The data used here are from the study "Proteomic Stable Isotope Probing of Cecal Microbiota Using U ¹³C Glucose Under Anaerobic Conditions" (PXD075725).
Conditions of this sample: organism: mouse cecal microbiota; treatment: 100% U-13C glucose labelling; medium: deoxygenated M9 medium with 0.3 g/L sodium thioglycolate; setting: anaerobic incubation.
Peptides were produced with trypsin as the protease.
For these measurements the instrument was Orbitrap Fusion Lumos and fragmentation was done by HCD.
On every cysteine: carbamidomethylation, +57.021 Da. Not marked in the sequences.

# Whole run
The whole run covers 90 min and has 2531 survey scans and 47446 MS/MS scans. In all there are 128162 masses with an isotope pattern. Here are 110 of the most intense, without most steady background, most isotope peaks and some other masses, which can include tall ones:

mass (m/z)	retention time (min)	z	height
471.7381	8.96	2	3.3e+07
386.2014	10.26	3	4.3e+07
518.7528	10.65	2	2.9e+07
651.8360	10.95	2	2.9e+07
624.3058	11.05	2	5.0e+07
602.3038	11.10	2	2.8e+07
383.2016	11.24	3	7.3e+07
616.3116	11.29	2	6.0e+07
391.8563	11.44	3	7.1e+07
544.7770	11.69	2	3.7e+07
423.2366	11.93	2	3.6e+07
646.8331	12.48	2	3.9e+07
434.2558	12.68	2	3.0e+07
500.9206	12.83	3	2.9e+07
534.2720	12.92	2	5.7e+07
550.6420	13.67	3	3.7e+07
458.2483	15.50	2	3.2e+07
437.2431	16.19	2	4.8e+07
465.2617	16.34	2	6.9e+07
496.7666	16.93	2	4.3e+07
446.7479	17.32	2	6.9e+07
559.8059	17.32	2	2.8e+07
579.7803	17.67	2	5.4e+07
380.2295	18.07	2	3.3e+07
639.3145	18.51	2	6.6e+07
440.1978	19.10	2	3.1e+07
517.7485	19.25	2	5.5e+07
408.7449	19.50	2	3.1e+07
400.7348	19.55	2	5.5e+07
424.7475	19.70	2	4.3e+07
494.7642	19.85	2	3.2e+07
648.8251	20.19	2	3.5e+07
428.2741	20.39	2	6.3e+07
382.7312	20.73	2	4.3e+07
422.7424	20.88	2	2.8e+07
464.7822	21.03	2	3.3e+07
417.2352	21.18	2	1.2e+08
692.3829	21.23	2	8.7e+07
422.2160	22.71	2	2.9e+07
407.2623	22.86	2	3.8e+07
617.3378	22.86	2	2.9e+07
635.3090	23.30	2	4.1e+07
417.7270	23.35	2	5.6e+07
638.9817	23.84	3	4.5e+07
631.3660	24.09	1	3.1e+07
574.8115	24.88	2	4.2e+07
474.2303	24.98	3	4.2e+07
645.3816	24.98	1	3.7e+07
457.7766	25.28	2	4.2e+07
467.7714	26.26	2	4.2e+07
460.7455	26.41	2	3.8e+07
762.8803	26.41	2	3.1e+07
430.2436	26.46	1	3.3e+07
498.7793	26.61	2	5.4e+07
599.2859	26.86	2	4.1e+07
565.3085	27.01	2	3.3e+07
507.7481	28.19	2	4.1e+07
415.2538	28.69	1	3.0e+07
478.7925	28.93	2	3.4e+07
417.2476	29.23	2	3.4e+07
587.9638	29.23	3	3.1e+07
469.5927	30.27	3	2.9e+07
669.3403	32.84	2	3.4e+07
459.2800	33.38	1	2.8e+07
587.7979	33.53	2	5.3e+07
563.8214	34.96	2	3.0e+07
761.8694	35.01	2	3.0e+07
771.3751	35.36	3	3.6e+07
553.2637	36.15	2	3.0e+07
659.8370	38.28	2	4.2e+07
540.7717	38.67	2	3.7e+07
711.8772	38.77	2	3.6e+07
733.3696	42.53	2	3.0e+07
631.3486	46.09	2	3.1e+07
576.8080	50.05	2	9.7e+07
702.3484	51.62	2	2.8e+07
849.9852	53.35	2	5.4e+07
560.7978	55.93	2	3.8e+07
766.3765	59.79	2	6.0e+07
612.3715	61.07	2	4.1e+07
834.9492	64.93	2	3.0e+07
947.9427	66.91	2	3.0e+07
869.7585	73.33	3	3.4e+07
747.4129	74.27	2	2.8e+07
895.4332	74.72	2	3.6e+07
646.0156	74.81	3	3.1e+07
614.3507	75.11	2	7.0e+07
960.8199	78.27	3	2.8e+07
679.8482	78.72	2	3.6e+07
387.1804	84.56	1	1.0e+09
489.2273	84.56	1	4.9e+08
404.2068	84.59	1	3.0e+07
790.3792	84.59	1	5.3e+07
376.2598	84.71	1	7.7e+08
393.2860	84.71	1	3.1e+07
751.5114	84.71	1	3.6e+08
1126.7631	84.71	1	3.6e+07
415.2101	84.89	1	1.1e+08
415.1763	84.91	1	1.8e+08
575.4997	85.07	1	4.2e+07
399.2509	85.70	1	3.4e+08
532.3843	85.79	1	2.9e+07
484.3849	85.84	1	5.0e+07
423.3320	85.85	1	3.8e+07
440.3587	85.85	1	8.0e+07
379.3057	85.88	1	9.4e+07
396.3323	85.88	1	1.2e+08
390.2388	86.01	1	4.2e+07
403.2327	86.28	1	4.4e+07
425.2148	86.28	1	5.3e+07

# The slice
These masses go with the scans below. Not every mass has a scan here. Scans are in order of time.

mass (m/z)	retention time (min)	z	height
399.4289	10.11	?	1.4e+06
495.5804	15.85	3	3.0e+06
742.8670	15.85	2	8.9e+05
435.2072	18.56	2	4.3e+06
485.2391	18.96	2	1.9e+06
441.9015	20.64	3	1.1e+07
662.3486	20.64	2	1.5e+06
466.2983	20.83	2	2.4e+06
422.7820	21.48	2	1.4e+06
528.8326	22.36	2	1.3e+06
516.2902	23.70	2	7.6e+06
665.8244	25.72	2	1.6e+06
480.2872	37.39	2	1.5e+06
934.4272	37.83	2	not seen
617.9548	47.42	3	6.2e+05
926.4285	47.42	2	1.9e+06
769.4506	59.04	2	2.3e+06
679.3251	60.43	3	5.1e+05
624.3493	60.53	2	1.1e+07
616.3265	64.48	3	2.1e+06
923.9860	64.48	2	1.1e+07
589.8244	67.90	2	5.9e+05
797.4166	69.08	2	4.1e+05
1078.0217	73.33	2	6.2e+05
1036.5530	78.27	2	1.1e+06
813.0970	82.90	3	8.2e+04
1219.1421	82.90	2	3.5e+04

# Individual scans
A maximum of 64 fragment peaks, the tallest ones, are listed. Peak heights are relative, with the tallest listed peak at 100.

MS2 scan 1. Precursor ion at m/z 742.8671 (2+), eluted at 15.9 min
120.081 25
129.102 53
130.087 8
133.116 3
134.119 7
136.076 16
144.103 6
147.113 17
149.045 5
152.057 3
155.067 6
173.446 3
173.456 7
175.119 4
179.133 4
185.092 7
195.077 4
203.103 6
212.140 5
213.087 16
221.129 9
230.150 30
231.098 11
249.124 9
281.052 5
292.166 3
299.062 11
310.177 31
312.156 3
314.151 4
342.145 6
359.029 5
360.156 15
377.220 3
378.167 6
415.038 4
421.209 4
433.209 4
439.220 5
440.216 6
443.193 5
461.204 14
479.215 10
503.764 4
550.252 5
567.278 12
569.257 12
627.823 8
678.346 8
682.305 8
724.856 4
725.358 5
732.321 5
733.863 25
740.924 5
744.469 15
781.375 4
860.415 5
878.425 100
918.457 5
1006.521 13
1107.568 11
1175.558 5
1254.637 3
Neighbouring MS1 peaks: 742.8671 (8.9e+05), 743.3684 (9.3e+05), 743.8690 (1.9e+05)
Possible identities:
1. ETFTKPVDQEYK | 99%
Assignments: 147.113 is y1 | 310.177 is y2 | 439.220 is y3 | 567.278 is y4 | 682.305 is y5 | 781.375 is y6 | 878.425 is y7 | 1006.521 is y8 | 503.764 is y8^2+ | 1107.568 is y9 | 1254.637 is y10 | 627.823 is y10^2+ | 678.346 is y11^2+ | 231.098 is b2 | 378.167 is b3 | 479.215 is b4 | 918.457 is b8 | 1175.558 is b10 | 129.102 is y1-18 | 130.087 is y1-17 | 292.166 is y2-18 | 421.209 is y3-18 | 550.252 is y4-17 | 860.415 is y7-18 | 213.087 is b2-18 | 360.156 is b3-18 | 461.204 is b4-18 | 203.103 is a2 | 733.863 is parent-18^2+ | 212.140 is TK-18 internal | 221.129 is TF-28 internal | 230.150 is TK internal | 249.124 is TF internal | 312.156 is PVD internal | 377.220 is FTK internal | 440.216 is PVDQ internal | 569.257 is PVDQE internal | 732.321 is PVDQEY internal | 120.081 is F immonium | 136.076 is Y immonium

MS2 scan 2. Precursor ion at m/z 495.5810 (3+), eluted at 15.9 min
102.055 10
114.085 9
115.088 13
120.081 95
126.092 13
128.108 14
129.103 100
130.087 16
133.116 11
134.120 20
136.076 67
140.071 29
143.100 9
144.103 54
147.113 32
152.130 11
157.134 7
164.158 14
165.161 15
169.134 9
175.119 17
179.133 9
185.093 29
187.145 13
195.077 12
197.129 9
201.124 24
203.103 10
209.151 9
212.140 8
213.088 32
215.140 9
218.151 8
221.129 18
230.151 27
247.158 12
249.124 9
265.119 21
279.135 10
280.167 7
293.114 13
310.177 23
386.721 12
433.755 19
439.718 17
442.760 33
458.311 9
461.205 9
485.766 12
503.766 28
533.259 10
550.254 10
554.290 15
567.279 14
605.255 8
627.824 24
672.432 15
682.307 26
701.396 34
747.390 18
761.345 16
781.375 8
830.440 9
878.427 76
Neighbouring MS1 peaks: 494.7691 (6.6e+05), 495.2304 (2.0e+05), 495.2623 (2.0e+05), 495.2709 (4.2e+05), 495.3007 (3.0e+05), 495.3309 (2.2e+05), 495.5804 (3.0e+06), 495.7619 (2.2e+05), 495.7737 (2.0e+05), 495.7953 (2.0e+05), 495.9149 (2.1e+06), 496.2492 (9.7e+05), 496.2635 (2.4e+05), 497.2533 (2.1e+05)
The same neutral mass as scan 1, at another charge and at about the same time. Shared peaks include that scan's y1, y2, y4, y5, y6, y7, y8^2+ and y10^2+.
Possible identities:
1. ETFTKPVDQEYK | 99%
Assignments: 147.113 is y1 | 310.177 is y2 | 567.279 is y4 | 682.307 is y5 | 781.375 is y6 | 878.427 is y7 | 439.718 is y7^2+ | 503.766 is y8^2+ | 554.290 is y9^2+ | 627.824 is y10^2+ | 129.103 is y1-18 | 130.087 is y1-17 | 550.254 is y4-17 | 213.088 is b2-18 | 461.205 is b4-18 | 102.055 is a1 | 203.103 is a2 | 120.081 is F immonium | 136.076 is Y immonium

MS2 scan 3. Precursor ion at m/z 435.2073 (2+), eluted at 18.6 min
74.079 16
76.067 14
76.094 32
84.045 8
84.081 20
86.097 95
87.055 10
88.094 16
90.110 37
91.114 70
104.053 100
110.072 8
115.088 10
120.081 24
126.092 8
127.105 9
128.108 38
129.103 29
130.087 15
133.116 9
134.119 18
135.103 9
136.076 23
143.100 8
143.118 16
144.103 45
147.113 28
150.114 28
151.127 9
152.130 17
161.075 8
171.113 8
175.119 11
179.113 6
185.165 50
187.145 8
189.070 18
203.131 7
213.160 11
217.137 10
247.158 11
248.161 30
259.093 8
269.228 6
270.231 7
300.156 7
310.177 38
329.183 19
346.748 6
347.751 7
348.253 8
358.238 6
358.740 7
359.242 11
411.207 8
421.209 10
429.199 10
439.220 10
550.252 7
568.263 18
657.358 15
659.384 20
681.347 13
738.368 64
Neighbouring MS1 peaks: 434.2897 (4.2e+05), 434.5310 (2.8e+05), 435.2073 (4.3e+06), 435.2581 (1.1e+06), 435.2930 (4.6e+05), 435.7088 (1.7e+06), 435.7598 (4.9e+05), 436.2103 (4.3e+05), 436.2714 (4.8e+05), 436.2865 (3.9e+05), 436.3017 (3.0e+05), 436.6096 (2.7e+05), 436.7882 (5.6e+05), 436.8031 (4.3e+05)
Possible identities:
1. MGLEEYK | 99%
Assignments: 147.113 is y1 | 310.177 is y2 | 439.220 is y3 | 568.263 is y4 | 681.347 is y5 | 738.368 is y6 | 189.070 is b2 | 129.103 is y1-18 | 130.087 is y1-17 | 421.209 is y3-18 | 550.252 is y4-18 | 161.075 is a2 | 300.156 is GLE internal | 429.199 is GLEE internal | 84.045 is E-18 immonium | 84.081 is K-17 immonium | 86.097 is L/I immonium | 104.053 is M immonium | 136.076 is Y immonium

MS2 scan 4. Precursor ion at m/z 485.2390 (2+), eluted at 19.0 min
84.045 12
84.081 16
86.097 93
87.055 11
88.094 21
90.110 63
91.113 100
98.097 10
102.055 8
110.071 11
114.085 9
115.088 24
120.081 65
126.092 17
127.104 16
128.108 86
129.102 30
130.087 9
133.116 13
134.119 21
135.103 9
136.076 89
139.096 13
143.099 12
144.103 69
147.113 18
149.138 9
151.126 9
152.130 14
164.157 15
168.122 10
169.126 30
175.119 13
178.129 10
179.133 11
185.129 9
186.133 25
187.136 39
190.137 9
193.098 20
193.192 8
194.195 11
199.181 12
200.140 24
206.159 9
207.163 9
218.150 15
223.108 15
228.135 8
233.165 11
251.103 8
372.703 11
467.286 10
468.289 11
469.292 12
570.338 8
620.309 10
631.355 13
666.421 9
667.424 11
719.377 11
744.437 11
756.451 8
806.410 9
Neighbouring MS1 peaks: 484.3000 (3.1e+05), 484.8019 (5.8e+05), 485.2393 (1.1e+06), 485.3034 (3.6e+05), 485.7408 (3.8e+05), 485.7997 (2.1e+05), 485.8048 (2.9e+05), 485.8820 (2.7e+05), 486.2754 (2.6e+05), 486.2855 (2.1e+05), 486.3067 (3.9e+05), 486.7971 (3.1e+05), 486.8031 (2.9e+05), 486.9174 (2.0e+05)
Possible identities:
1. YSVEAAMAK | 80%
Assignments: 147.113 is y1 | 218.150 is y2 | 620.309 is y6 | 719.377 is y7 | 806.410 is y8 | 251.103 is b2 | 129.102 is y1-18 | 130.087 is y1-17 | 200.140 is y2-18 | 223.108 is a2 | 84.045 is E-18 immonium | 84.081 is K-17 immonium | 102.055 is E immonium | 136.076 is Y immonium

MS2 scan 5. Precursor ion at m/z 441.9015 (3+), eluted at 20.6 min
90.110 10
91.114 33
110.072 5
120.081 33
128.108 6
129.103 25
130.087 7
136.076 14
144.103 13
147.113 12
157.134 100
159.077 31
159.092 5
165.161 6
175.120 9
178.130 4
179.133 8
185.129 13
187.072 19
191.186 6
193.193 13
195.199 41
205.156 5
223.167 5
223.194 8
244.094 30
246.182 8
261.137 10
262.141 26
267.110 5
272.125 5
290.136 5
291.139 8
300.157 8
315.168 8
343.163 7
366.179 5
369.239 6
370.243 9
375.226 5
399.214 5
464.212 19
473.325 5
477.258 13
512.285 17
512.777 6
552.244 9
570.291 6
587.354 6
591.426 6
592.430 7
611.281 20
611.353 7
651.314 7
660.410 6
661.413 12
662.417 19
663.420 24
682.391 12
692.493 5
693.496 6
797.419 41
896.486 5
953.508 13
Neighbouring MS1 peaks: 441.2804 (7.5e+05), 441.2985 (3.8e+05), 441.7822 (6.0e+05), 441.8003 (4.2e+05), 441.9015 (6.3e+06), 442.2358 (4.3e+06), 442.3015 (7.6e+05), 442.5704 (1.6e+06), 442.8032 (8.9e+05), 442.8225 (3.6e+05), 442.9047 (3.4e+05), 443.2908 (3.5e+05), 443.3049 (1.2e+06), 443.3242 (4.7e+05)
Possible identities:
1. AIDAGVDAVHKVE | 99%
Assignments: 375.226 is y3 | 512.285 is y4 | 611.353 is y5 | 682.391 is y6 | 797.419 is y7 | 399.214 is y7^2+ | 896.486 is y8 | 953.508 is y9 | 477.258 is y9^2+ | 512.777 is y10^2+ | 570.291 is y11^2+ | 185.129 is b2 | 300.157 is b3 | 157.134 is a2 | 244.094 is DAG internal | 272.125 is GVD internal | 343.163 is DAGV internal | 110.072 is H immonium

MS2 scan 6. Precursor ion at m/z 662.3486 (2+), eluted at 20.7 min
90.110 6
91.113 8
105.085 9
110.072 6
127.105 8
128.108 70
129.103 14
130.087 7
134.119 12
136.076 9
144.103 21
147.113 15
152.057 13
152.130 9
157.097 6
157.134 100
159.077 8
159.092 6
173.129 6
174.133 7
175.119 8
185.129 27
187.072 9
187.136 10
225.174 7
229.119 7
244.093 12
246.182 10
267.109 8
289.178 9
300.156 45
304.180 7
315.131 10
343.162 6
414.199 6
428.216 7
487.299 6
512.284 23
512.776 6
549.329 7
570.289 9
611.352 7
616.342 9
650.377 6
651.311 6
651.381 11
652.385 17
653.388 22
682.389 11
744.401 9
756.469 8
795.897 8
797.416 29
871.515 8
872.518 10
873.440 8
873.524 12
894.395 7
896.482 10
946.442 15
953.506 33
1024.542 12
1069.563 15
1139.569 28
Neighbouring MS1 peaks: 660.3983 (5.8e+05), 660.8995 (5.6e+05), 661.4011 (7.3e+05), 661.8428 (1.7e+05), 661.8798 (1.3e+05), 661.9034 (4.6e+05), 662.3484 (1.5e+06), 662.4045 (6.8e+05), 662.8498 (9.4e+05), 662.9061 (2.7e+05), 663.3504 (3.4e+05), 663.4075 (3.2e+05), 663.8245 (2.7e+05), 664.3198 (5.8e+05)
Same neutral mass as scan 5, at another charge and at about the same time. Shared peaks include that scan's y4, y5, y6, y7, y8, y9, y10^2+ and y11^2+.
Possible identities:
1. AIDAGVDAVHKVE | 99%
Assignments: 512.284 is y4 | 611.352 is y5 | 682.389 is y6 | 797.416 is y7 | 896.482 is y8 | 953.506 is y9 | 1024.542 is y10 | 512.776 is y10^2+ | 1139.569 is y11 | 570.289 is y11^2+ | 185.129 is b2 | 300.156 is b3 | 428.216 is b5 | 229.119 is y2-18 | 157.134 is a2 | 129.103 is GV-28 internal | 157.097 is GV internal | 159.077 is DA-28 internal | 187.072 is DA internal | 244.093 is DAG internal | 343.162 is DAGV internal | 110.072 is H immonium

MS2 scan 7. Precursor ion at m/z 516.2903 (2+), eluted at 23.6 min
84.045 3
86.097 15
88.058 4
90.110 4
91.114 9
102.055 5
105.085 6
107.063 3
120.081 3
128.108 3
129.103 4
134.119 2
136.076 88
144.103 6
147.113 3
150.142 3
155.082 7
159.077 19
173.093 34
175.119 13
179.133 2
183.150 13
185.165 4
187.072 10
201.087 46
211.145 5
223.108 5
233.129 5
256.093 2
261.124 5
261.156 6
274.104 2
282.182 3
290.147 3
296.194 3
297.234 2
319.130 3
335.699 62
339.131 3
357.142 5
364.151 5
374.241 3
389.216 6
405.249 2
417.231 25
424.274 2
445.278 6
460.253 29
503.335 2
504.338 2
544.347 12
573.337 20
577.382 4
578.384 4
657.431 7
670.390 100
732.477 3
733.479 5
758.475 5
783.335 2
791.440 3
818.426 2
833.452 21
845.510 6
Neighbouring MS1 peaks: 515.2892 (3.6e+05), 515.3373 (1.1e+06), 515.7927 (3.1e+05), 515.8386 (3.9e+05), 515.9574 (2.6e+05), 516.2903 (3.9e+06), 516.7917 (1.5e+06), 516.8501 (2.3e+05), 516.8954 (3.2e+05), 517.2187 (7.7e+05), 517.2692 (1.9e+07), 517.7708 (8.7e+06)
Possible identities:
1. DASTIVAINK | 90%
Assignments: 147.113 is y1 | 261.156 is y2 | 374.241 is y3 | 445.278 is y4 | 544.347 is y5 | 657.431 is y6 | 758.475 is y7 | 845.510 is y8 | 187.072 is b2 | 274.104 is b3 | 129.103 is y1-18 | 256.093 is b3-18 | 357.142 is b4-18 | 159.077 is a2 | 86.097 is L/I immonium

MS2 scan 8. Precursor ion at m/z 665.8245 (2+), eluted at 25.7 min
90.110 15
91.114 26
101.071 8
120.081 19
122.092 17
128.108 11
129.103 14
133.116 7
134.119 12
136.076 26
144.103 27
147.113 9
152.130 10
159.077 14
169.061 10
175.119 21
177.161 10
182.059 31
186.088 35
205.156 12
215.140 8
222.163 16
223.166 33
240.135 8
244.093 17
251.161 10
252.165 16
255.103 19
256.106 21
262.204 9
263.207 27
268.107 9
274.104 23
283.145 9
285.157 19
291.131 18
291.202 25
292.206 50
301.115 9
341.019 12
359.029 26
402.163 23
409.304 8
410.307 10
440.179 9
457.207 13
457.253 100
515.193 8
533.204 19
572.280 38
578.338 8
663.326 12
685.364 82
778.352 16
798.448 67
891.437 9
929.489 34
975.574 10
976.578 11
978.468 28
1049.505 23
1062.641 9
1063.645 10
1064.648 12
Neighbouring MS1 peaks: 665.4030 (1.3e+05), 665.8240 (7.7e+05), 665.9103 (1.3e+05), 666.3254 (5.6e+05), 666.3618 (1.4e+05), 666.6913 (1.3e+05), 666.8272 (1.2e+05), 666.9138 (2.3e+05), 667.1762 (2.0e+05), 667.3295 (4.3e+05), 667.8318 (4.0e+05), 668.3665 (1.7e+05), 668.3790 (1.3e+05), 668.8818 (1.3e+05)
Possible identities:
1. TGDQMILDGPQR | 99%
Assignments: 175.119 is y1 | 457.253 is y4 | 572.280 is y5 | 685.364 is y6 | 798.448 is y7 | 929.489 is y8 | 159.077 is b2 | 274.104 is b3 | 402.163 is b4 | 533.204 is b5 | 515.193 is b5-18 | 301.115 is GDQ internal | 101.071 is Q immonium

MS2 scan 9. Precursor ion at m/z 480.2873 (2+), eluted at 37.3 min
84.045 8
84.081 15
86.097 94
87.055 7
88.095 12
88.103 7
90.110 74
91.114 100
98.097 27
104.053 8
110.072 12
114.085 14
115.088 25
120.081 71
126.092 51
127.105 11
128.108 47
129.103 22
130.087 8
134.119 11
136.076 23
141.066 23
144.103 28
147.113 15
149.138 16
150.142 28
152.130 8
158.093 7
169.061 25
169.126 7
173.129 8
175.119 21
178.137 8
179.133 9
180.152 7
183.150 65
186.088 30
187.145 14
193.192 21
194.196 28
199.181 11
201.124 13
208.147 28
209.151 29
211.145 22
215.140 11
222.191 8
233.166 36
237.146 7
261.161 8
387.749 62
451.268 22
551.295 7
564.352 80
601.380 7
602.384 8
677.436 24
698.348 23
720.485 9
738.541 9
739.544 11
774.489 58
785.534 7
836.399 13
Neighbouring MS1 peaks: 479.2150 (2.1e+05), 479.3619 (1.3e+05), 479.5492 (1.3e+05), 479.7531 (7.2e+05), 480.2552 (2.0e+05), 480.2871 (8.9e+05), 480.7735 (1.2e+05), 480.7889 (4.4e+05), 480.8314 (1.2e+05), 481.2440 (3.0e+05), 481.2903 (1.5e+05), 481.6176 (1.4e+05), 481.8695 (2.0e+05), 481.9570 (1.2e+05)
Possible identities:
1. ANPILYIR | 98%
Assignments: 175.119 is y1 | 451.268 is y3 | 564.352 is y4 | 677.436 is y5 | 774.489 is y6 | 387.749 is y6^2+ | 186.088 is b2 | 169.061 is b2-17 | 158.093 is a2 | 86.097 is L/I immonium | 87.055 is N immonium | 136.076 is Y immonium

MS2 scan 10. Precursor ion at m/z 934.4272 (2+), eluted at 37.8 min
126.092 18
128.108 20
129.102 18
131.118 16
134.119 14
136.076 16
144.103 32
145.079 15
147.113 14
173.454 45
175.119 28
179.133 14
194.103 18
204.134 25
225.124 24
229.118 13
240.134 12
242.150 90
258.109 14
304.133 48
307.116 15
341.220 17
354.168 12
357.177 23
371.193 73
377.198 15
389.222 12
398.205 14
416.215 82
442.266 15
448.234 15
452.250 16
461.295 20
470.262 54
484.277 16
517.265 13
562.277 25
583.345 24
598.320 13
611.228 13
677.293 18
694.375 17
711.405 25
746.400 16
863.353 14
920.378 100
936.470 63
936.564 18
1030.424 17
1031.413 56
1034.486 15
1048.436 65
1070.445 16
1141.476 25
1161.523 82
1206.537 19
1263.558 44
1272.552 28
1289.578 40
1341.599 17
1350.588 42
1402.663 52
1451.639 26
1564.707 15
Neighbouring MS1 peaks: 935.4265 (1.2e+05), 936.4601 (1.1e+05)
Possible identities:
1. VGM(ox)LTSGGDCQALNAAMR | 99%
Assignments: 175.119 is y1 | 377.198 is y3 | 448.234 is y4 | 562.277 is y5 | 746.400 is y7 | 1034.486 is y9 | 1206.537 is y11 | 1263.558 is y12 | 1350.588 is y13 | 1451.639 is y14 | 304.133 is b3 | 240.134 is b3-64 | 598.320 is b7-64 | 129.102 is a2

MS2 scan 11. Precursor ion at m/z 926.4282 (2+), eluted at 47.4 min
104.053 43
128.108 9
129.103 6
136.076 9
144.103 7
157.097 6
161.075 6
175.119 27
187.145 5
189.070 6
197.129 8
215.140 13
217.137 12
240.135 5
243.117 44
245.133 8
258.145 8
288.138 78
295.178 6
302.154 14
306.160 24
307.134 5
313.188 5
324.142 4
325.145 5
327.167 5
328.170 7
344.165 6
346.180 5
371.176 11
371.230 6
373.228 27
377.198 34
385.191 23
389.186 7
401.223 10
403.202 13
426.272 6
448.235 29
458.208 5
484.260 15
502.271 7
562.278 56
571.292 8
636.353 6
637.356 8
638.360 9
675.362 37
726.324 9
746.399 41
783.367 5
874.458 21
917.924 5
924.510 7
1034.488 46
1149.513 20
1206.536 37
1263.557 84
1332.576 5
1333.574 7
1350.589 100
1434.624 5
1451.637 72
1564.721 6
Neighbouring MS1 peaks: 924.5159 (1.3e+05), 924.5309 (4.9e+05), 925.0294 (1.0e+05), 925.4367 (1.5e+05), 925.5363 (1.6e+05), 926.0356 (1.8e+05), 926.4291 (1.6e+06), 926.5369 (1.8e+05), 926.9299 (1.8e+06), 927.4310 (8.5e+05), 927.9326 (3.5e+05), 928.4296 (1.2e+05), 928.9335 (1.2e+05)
Against scan 10, this peptide measures about 16.00 Da lighter. Recurring here: that scan's y4, y5, y7, y9, y11, y12, y13 and y14. Moved by the same mass: that scan's b3 to 288.138.
Possible identities:
1. VGMLTSGGDCQALNAAMR | 99%
Assignments: 175.119 is y1 | 306.160 is y2 | 377.198 is y3 | 448.235 is y4 | 562.278 is y5 | 675.362 is y6 | 746.399 is y7 | 874.458 is y8 | 1034.488 is y9 | 1149.513 is y10 | 1206.536 is y11 | 1263.557 is y12 | 1350.589 is y13 | 1451.637 is y14 | 726.324 is y14^2+ | 1564.721 is y15 | 157.097 is b2 | 288.138 is b3 | 401.223 is b4 | 502.271 is b5 | 1332.576 is y13-18 | 1333.574 is y13-17 | 1434.624 is y14-17 | 484.260 is b5-18 | 571.292 is b6-18 | 129.103 is a2 | 373.228 is a4 | 917.924 is parent-17^2+ | 161.075 is GM-28 internal | 187.145 is LT-28 internal | 189.070 is GM internal | 197.129 is LT-18 internal | 215.140 is LT internal | 217.137 is ML-28 internal | 245.133 is ML internal | 302.154 is GML internal | 313.188 is QAL internal | 328.170 is MLT-18 internal | 346.180 is MLT internal | 403.202 is GMLT internal | 104.053 is M immonium

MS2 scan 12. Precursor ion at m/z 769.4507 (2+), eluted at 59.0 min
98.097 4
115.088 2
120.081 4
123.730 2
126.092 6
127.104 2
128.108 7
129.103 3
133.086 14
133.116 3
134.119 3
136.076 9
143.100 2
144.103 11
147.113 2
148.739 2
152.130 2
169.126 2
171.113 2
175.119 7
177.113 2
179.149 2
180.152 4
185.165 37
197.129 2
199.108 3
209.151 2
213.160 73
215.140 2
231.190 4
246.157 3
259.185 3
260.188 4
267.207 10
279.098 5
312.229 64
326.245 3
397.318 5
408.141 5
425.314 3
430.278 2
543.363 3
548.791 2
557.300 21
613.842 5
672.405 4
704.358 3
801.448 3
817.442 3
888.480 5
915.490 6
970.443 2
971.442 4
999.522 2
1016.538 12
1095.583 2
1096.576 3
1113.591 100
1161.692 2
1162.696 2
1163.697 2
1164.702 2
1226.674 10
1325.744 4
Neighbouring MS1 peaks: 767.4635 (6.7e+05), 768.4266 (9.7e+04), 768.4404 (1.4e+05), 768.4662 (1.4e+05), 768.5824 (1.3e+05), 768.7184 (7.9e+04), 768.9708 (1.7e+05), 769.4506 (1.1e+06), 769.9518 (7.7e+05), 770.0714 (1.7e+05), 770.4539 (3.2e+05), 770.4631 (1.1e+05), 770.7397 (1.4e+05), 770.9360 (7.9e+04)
Possible identities:
1. VLLVPTNEELAIAR | 99%
Assignments: 175.119 is y1 | 246.157 is y2 | 430.278 is y4 | 543.363 is y5 | 672.405 is y6 | 801.448 is y7 | 915.490 is y8 | 1016.538 is y9 | 1113.591 is y10 | 557.300 is y10^2+ | 1325.744 is y12 | 213.160 is b2 | 326.245 is b3 | 425.314 is b4 | 999.522 is y9-17 | 1095.583 is y10-18 | 1096.576 is y10-17 | 548.791 is y10-17^2+ | 185.165 is a2 | 397.318 is a4 | 171.113 is PT-28 internal | 197.129 is VP internal | 199.108 is PT internal

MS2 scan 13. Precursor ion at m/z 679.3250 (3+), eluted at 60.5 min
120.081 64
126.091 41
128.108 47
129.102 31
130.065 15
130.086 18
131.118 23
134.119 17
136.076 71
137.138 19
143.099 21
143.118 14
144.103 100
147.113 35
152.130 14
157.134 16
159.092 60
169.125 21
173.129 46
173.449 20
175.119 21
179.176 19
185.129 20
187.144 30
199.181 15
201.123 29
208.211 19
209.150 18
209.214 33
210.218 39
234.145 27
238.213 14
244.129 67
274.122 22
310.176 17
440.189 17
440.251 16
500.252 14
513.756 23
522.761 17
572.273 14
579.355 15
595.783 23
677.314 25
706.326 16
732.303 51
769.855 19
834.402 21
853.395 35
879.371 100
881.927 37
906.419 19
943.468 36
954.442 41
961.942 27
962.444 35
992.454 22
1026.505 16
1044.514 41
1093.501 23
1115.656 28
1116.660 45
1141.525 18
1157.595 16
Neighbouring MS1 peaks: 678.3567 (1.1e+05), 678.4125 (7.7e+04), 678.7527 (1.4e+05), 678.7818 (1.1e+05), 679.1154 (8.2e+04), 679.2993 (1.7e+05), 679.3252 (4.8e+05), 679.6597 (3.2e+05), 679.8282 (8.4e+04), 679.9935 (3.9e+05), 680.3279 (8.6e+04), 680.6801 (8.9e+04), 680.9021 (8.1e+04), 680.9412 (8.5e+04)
Possible identities:
1. LCVRPTSETLFCDFYK | 99%
Assignments: 147.113 is y1 | 310.176 is y2 | 572.273 is y4 | 732.303 is y5 | 879.371 is y6 | 440.189 is y6^2+ | 992.454 is y7 | 1093.501 is y8 | 881.927 is y14^2+ | 961.942 is y15^2+ | 274.122 is b2 | 943.468 is b8 | 1044.514 is b9 | 522.761 is b9^2+ | 1157.595 is b10 | 129.102 is y1-18 | 130.086 is y1-17 | 1026.505 is b9-18 | 513.756 is b9-18^2+ | 120.081 is F immonium | 136.076 is Y immonium | 962.444 is y15^2+ isotope

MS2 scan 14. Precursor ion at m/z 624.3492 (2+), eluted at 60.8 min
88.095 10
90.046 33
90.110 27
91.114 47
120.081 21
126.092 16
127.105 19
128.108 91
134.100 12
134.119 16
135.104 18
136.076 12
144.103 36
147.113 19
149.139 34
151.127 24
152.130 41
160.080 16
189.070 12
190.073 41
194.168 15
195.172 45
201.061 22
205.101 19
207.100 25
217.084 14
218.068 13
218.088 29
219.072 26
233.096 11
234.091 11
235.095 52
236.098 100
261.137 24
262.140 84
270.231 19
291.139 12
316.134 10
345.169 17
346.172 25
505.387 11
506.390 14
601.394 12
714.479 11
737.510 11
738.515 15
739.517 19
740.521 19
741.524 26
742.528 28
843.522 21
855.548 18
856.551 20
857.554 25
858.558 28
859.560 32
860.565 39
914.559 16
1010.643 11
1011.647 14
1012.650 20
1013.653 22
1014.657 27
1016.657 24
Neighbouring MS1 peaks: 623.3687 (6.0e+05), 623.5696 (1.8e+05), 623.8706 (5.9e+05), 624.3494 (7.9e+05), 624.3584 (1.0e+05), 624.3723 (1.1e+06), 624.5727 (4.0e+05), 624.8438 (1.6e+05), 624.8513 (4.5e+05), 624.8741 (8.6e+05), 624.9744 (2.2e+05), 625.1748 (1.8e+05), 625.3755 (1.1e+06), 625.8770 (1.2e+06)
Possible identities:
1. MTTAEIIEVIK | 90%
Assignments: 147.113 is y1 | 601.394 is y5 | 714.479 is y6 | 843.522 is y7 | 914.559 is y8 | 233.096 is b2 | 316.134 is b3-18 | 205.101 is a2

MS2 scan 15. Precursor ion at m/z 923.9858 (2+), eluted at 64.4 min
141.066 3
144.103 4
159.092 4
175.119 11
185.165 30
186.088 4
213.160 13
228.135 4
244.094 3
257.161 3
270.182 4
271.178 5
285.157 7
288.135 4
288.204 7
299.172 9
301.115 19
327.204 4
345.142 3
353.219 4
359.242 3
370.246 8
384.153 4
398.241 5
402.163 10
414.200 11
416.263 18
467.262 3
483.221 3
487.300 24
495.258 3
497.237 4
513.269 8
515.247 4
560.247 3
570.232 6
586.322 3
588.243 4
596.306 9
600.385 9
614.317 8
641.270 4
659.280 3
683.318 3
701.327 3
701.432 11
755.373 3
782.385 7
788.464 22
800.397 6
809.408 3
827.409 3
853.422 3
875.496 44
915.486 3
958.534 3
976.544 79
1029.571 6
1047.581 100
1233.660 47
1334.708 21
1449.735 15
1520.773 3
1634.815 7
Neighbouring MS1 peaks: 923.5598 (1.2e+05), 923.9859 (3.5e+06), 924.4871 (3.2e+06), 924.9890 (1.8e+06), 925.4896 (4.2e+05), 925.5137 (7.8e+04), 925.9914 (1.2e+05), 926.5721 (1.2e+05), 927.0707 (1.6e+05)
Possible identities:
1. VLGGADTWATSSTIAGALR | 99%
Assignments: 175.119 is y1 | 288.204 is y2 | 359.242 is y3 | 416.263 is y4 | 487.300 is y5 | 600.385 is y6 | 701.432 is y7 | 788.464 is y8 | 875.496 is y9 | 976.544 is y10 | 1047.581 is y11 | 1233.660 is y12 | 1334.708 is y13 | 1449.735 is y14 | 1520.773 is y15 | 1634.815 is y17 | 213.160 is b2 | 270.182 is b3 | 327.204 is b4 | 398.241 is b5 | 513.269 is b6 | 614.317 is b7 | 800.397 is b8 | 271.178 is y2-17 | 958.534 is y10-18 | 1029.571 is y11-18 | 495.258 is b6-18 | 596.306 is b7-18 | 782.385 is b8-18 | 853.422 is b9-18 | 185.165 is a2 | 370.246 is a5 | 586.322 is a7 | 186.088 is GGA internal | 228.135 is LGG internal | 244.094 is GAD internal | 288.135 is TW internal | 299.172 is LGGA internal | 301.115 is GGAD internal | 345.142 is GADT internal | 159.092 is W immonium

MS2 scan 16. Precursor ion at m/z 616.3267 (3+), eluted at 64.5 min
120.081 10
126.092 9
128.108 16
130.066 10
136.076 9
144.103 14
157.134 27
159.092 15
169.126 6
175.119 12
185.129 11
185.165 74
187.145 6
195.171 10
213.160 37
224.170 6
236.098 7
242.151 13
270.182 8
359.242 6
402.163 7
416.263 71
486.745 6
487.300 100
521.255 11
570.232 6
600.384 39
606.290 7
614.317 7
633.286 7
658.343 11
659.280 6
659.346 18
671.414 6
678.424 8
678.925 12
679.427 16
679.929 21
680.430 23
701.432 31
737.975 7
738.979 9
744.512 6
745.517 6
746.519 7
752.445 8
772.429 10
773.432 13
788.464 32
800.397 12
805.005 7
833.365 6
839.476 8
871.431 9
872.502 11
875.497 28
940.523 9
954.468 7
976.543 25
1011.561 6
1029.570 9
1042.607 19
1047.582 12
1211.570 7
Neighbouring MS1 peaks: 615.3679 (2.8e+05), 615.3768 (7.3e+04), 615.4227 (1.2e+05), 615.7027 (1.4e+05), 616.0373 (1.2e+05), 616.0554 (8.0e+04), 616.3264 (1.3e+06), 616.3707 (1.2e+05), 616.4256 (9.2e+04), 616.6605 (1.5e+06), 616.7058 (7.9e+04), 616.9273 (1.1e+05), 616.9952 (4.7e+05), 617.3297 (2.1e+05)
The same neutral mass as scan 15, in a different charge state and at about the same time. Shared peaks include scan 15's y4, y5, y6, y7, y8, y9, y10 and y11.
Possible identities:
1. VLGGADTWATSSTIAGALR | 99%
Assignments: 175.119 is y1 | 359.242 is y3 | 416.263 is y4 | 487.300 is y5 | 600.384 is y6 | 701.432 is y7 | 788.464 is y8 | 875.497 is y9 | 976.543 is y10 | 1047.582 is y11 | 213.160 is b2 | 270.182 is b3 | 614.317 is b7 | 800.397 is b8 | 871.431 is b9 | 1029.570 is y11-18 | 659.346 is y13-17^2+ | 954.468 is b10-18 | 185.165 is a2 | 157.134 is IA-28 internal | 185.129 is IA internal | 242.151 is IAG internal | 159.092 is W immonium

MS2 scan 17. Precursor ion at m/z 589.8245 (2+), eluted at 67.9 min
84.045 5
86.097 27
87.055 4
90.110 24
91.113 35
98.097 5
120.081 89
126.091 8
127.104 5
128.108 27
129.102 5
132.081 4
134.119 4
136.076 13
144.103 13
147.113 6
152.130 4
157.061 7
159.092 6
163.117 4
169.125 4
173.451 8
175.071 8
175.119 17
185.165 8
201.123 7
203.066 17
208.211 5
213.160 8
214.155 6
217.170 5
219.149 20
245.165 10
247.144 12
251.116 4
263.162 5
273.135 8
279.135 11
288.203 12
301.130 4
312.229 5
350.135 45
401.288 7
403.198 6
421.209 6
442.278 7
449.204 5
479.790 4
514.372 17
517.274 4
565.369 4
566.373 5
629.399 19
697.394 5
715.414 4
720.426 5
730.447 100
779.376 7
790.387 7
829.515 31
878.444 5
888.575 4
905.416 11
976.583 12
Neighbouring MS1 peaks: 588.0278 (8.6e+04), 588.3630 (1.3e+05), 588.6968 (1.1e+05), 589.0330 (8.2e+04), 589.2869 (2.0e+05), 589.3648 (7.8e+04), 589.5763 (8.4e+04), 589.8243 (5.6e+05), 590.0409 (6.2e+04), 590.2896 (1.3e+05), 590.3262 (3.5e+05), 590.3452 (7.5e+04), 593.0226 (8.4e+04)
Possible identities:
1. SDFVTDILIR | 99%
Assignments: 175.119 is y1 | 288.203 is y2 | 401.288 is y3 | 514.372 is y4 | 629.399 is y5 | 730.447 is y6 | 829.515 is y7 | 976.583 is y8 | 203.066 is b2 | 350.135 is b3 | 449.204 is b4 | 479.790 is y8-18^2+ | 175.071 is a2 | 421.209 is a4 | 201.123 is VT internal | 219.149 is FV-28 internal | 247.144 is FV internal | 86.097 is L/I immonium | 120.081 is F immonium

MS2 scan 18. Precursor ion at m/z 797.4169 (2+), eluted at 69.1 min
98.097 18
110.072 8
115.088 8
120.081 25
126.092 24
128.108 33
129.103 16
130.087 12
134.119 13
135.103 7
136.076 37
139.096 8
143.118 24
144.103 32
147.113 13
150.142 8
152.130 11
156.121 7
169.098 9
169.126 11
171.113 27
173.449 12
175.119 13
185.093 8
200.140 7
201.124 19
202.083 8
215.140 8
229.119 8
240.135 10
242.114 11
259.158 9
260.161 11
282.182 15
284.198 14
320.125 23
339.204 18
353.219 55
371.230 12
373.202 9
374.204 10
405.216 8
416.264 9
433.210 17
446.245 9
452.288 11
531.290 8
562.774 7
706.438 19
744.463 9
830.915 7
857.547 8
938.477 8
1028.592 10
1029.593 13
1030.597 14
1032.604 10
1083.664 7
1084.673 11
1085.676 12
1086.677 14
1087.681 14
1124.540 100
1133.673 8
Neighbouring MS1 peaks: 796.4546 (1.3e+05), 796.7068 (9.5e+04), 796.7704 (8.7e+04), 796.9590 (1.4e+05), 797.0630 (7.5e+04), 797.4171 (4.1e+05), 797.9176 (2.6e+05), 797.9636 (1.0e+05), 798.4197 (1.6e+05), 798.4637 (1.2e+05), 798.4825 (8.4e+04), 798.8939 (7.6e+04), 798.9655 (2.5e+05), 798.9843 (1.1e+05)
Possible identities:
1. AVISVPAYFDDLQR | 99%
Assignments: 175.119 is y1 | 416.264 is y3 | 531.290 is y4 | 1124.540 is y9 | 562.774 is y9^2+ | 171.113 is b2 | 284.198 is b3 | 371.230 is b4 | 353.219 is b4-18 | 452.288 is b5-18 | 143.118 is a2 | 120.081 is F immonium | 136.076 is Y immonium

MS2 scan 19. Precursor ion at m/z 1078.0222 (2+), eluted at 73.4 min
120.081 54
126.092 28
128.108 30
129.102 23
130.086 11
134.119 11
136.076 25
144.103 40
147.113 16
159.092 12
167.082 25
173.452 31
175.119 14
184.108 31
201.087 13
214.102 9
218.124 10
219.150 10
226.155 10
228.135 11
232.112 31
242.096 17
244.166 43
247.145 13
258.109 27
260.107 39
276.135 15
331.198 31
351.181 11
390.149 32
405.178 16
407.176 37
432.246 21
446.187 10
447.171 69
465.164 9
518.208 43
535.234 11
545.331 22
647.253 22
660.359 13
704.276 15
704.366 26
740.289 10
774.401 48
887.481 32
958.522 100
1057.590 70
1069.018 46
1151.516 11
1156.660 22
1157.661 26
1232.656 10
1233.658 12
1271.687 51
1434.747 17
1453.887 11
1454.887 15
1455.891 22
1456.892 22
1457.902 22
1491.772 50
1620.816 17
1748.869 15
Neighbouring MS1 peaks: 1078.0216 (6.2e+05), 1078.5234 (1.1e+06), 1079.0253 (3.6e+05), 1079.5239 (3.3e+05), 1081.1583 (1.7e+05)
Possible identities:
1. QMFGAEGYDVVAINDLTSPK | 75%
Assignments: 147.113 is y1 | 244.166 is y2 | 331.198 is y3 | 432.246 is y4 | 545.331 is y5 | 660.359 is y6 | 774.401 is y7 | 887.481 is y8 | 958.522 is y9 | 1057.590 is y10 | 1156.660 is y11 | 1271.687 is y12 | 1434.747 is y13 | 1491.772 is y14 | 1620.816 is y15 | 1748.869 is y17 | 260.107 is b2 | 407.176 is b3 | 535.234 is b5 | 129.102 is y1-18 | 130.086 is y1-17 | 226.155 is y2-18 | 242.096 is b2-18 | 390.149 is b3-17 | 446.187 is b4-18 | 447.171 is b4-17 | 518.208 is b5-17 | 647.253 is b6-17 | 704.276 is b7-17 | 232.112 is a2 | 1069.018 is parent-18^2+ | 201.087 is AE internal | 228.135 is IN internal | 258.109 is GAE internal | 276.135 is FGA internal | 405.178 is FGAE internal | 465.164 is EGYD internal | 120.081 is F immonium | 136.076 is Y immonium | 1157.661 is y11 isotope

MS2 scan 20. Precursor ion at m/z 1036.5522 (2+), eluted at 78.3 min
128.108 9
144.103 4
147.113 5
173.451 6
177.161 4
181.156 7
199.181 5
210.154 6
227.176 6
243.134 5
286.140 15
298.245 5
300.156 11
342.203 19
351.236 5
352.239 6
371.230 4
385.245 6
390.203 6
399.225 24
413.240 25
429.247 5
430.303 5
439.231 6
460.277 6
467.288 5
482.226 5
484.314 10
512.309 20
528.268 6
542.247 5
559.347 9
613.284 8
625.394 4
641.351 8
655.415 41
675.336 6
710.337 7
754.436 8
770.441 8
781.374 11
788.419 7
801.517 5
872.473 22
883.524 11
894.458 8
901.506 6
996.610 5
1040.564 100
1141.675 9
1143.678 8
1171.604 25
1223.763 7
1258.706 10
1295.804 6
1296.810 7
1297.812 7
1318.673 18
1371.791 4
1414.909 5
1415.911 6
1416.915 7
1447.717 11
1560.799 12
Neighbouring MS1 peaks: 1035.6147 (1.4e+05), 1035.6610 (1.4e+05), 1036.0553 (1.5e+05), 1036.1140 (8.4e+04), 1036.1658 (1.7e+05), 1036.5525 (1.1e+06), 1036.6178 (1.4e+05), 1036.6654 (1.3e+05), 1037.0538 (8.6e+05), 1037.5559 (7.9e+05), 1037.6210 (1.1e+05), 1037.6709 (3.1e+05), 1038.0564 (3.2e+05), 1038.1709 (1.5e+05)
Possible identities:
1. LLDAVLEFMPAPTDVEAIK | 99%
Assignments: 147.113 is y1 | 460.277 is y4 | 559.347 is y5 | 872.473 is y8 | 1040.564 is y10 | 1171.604 is y11 | 1318.673 is y12 | 1447.717 is y13 | 1560.799 is y14 | 227.176 is b2 | 342.203 is b3 | 413.240 is b4 | 512.309 is b5 | 625.394 is b6 | 754.436 is b7 | 901.506 is b8 | 199.181 is a2 | 385.245 is a4 | 484.314 is a5 | 243.134 is LE internal | 286.140 is DAV internal | 300.156 is LDA internal | 390.203 is LEF internal | 399.225 is LDAV internal | 482.226 is PAPTD internal | 542.247 is PTDVE internal | 613.284 is PTDVEA internal

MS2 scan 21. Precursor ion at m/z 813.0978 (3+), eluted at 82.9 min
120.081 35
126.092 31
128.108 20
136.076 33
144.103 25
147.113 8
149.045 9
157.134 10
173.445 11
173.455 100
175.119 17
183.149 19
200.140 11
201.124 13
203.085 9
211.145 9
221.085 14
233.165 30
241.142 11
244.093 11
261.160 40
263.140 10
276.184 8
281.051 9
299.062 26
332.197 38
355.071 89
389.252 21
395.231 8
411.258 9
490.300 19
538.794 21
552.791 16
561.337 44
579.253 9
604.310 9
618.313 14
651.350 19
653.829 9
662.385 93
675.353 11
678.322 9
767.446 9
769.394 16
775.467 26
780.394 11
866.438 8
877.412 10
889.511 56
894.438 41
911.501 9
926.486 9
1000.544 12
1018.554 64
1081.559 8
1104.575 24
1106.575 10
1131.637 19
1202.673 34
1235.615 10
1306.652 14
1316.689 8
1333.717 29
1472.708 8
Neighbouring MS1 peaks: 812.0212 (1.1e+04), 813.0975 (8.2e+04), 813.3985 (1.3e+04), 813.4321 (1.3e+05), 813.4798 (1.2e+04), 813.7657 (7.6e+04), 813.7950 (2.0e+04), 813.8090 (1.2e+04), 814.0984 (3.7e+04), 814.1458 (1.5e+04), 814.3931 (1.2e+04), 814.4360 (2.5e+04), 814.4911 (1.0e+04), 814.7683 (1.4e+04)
Possible identities:
1. LFAYGVENPIMAIENLTATTLR | 99%
Assignments: 175.119 is y1 | 389.252 is y3 | 490.300 is y4 | 561.337 is y5 | 662.385 is y6 | 775.467 is y7 | 889.511 is y8 | 1018.554 is y9 | 1131.637 is y10 | 1202.673 is y11 | 1333.717 is y12 | 261.160 is b2 | 332.197 is b3 | 651.350 is b6 | 780.394 is b7 | 894.438 is b8 | 1104.575 is b10 | 1235.615 is b11 | 1306.652 is b12 | 1000.544 is y9-18 | 1316.689 is y12-17 | 877.412 is b8-17 | 233.165 is a2 | 866.438 is a8 | 183.149 is PI-28 internal | 203.085 is MA internal | 211.145 is PI internal | 244.093 is EN internal | 120.081 is F immonium | 136.076 is Y immonium

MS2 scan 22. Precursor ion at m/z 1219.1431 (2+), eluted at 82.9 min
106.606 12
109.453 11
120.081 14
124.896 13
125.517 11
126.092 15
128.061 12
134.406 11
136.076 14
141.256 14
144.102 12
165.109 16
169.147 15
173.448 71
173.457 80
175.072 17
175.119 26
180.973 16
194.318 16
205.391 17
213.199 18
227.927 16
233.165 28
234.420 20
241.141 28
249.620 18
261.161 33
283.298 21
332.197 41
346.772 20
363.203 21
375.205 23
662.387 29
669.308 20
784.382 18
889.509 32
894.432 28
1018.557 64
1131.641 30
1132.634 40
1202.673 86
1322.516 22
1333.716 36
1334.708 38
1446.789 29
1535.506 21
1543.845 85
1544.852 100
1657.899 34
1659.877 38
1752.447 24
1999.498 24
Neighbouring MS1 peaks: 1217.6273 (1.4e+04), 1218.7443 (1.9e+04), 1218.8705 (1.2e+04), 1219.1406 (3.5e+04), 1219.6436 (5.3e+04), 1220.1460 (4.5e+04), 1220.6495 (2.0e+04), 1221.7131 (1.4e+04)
Same neutral mass as scan 21, at another charge and at about the same time. Shared peaks include scan 21's b8, y1, y6, y8, y9, y10, y11 and y12.
Possible identities:
1. LFAYGVENPIMAIENLTATTLR | 99%
Assignments: 175.119 is y1 | 662.387 is y6 | 889.509 is y8 | 1018.557 is y9 | 1131.641 is y10 | 1202.673 is y11 | 1333.716 is y12 | 1446.789 is y13 | 1543.845 is y14 | 1657.899 is y15 | 261.161 is b2 | 332.197 is b3 | 894.432 is b8 | 233.165 is a2 | 120.081 is F immonium | 136.076 is Y immonium | 1334.708 is y12 isotope | 1544.852 is y14 isotope

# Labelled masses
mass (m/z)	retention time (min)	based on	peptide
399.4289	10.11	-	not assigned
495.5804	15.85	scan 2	ETFTKPVDQEYK
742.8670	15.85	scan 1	ETFTKPVDQEYK
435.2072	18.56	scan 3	MGLEEYK
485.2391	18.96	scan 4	YSVEAAMAK (uncertain)
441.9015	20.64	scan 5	AIDAGVDAVHKVE
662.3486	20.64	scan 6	AIDAGVDAVHKVE
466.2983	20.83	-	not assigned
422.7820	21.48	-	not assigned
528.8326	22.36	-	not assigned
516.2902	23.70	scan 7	DASTIVAINK
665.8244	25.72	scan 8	TGDQMILDGPQR
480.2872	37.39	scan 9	ANPILYIR
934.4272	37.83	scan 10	VGM(ox)LTSGGDCQALNAAMR
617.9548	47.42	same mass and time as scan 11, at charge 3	VGMLTSGGDCQALNAAMR
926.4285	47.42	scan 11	VGMLTSGGDCQALNAAMR
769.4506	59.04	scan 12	VLLVPTNEELAIAR
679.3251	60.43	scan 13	LCVRPTSETLFCDFYK
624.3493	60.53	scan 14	MTTAEIIEVIK
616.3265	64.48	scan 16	VLGGADTWATSSTIAGALR
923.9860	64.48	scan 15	VLGGADTWATSSTIAGALR
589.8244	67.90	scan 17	SDFVTDILIR
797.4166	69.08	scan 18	AVISVPAYFDDLQR
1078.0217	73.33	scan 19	QMFGAEGYDVVAINDLTSPK (uncertain)
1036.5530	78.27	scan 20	LLDAVLEFMPAPTDVEAIK
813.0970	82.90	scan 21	LFAYGVENPIMAIENLTATTLR
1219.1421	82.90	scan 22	LFAYGVENPIMAIENLTATTLR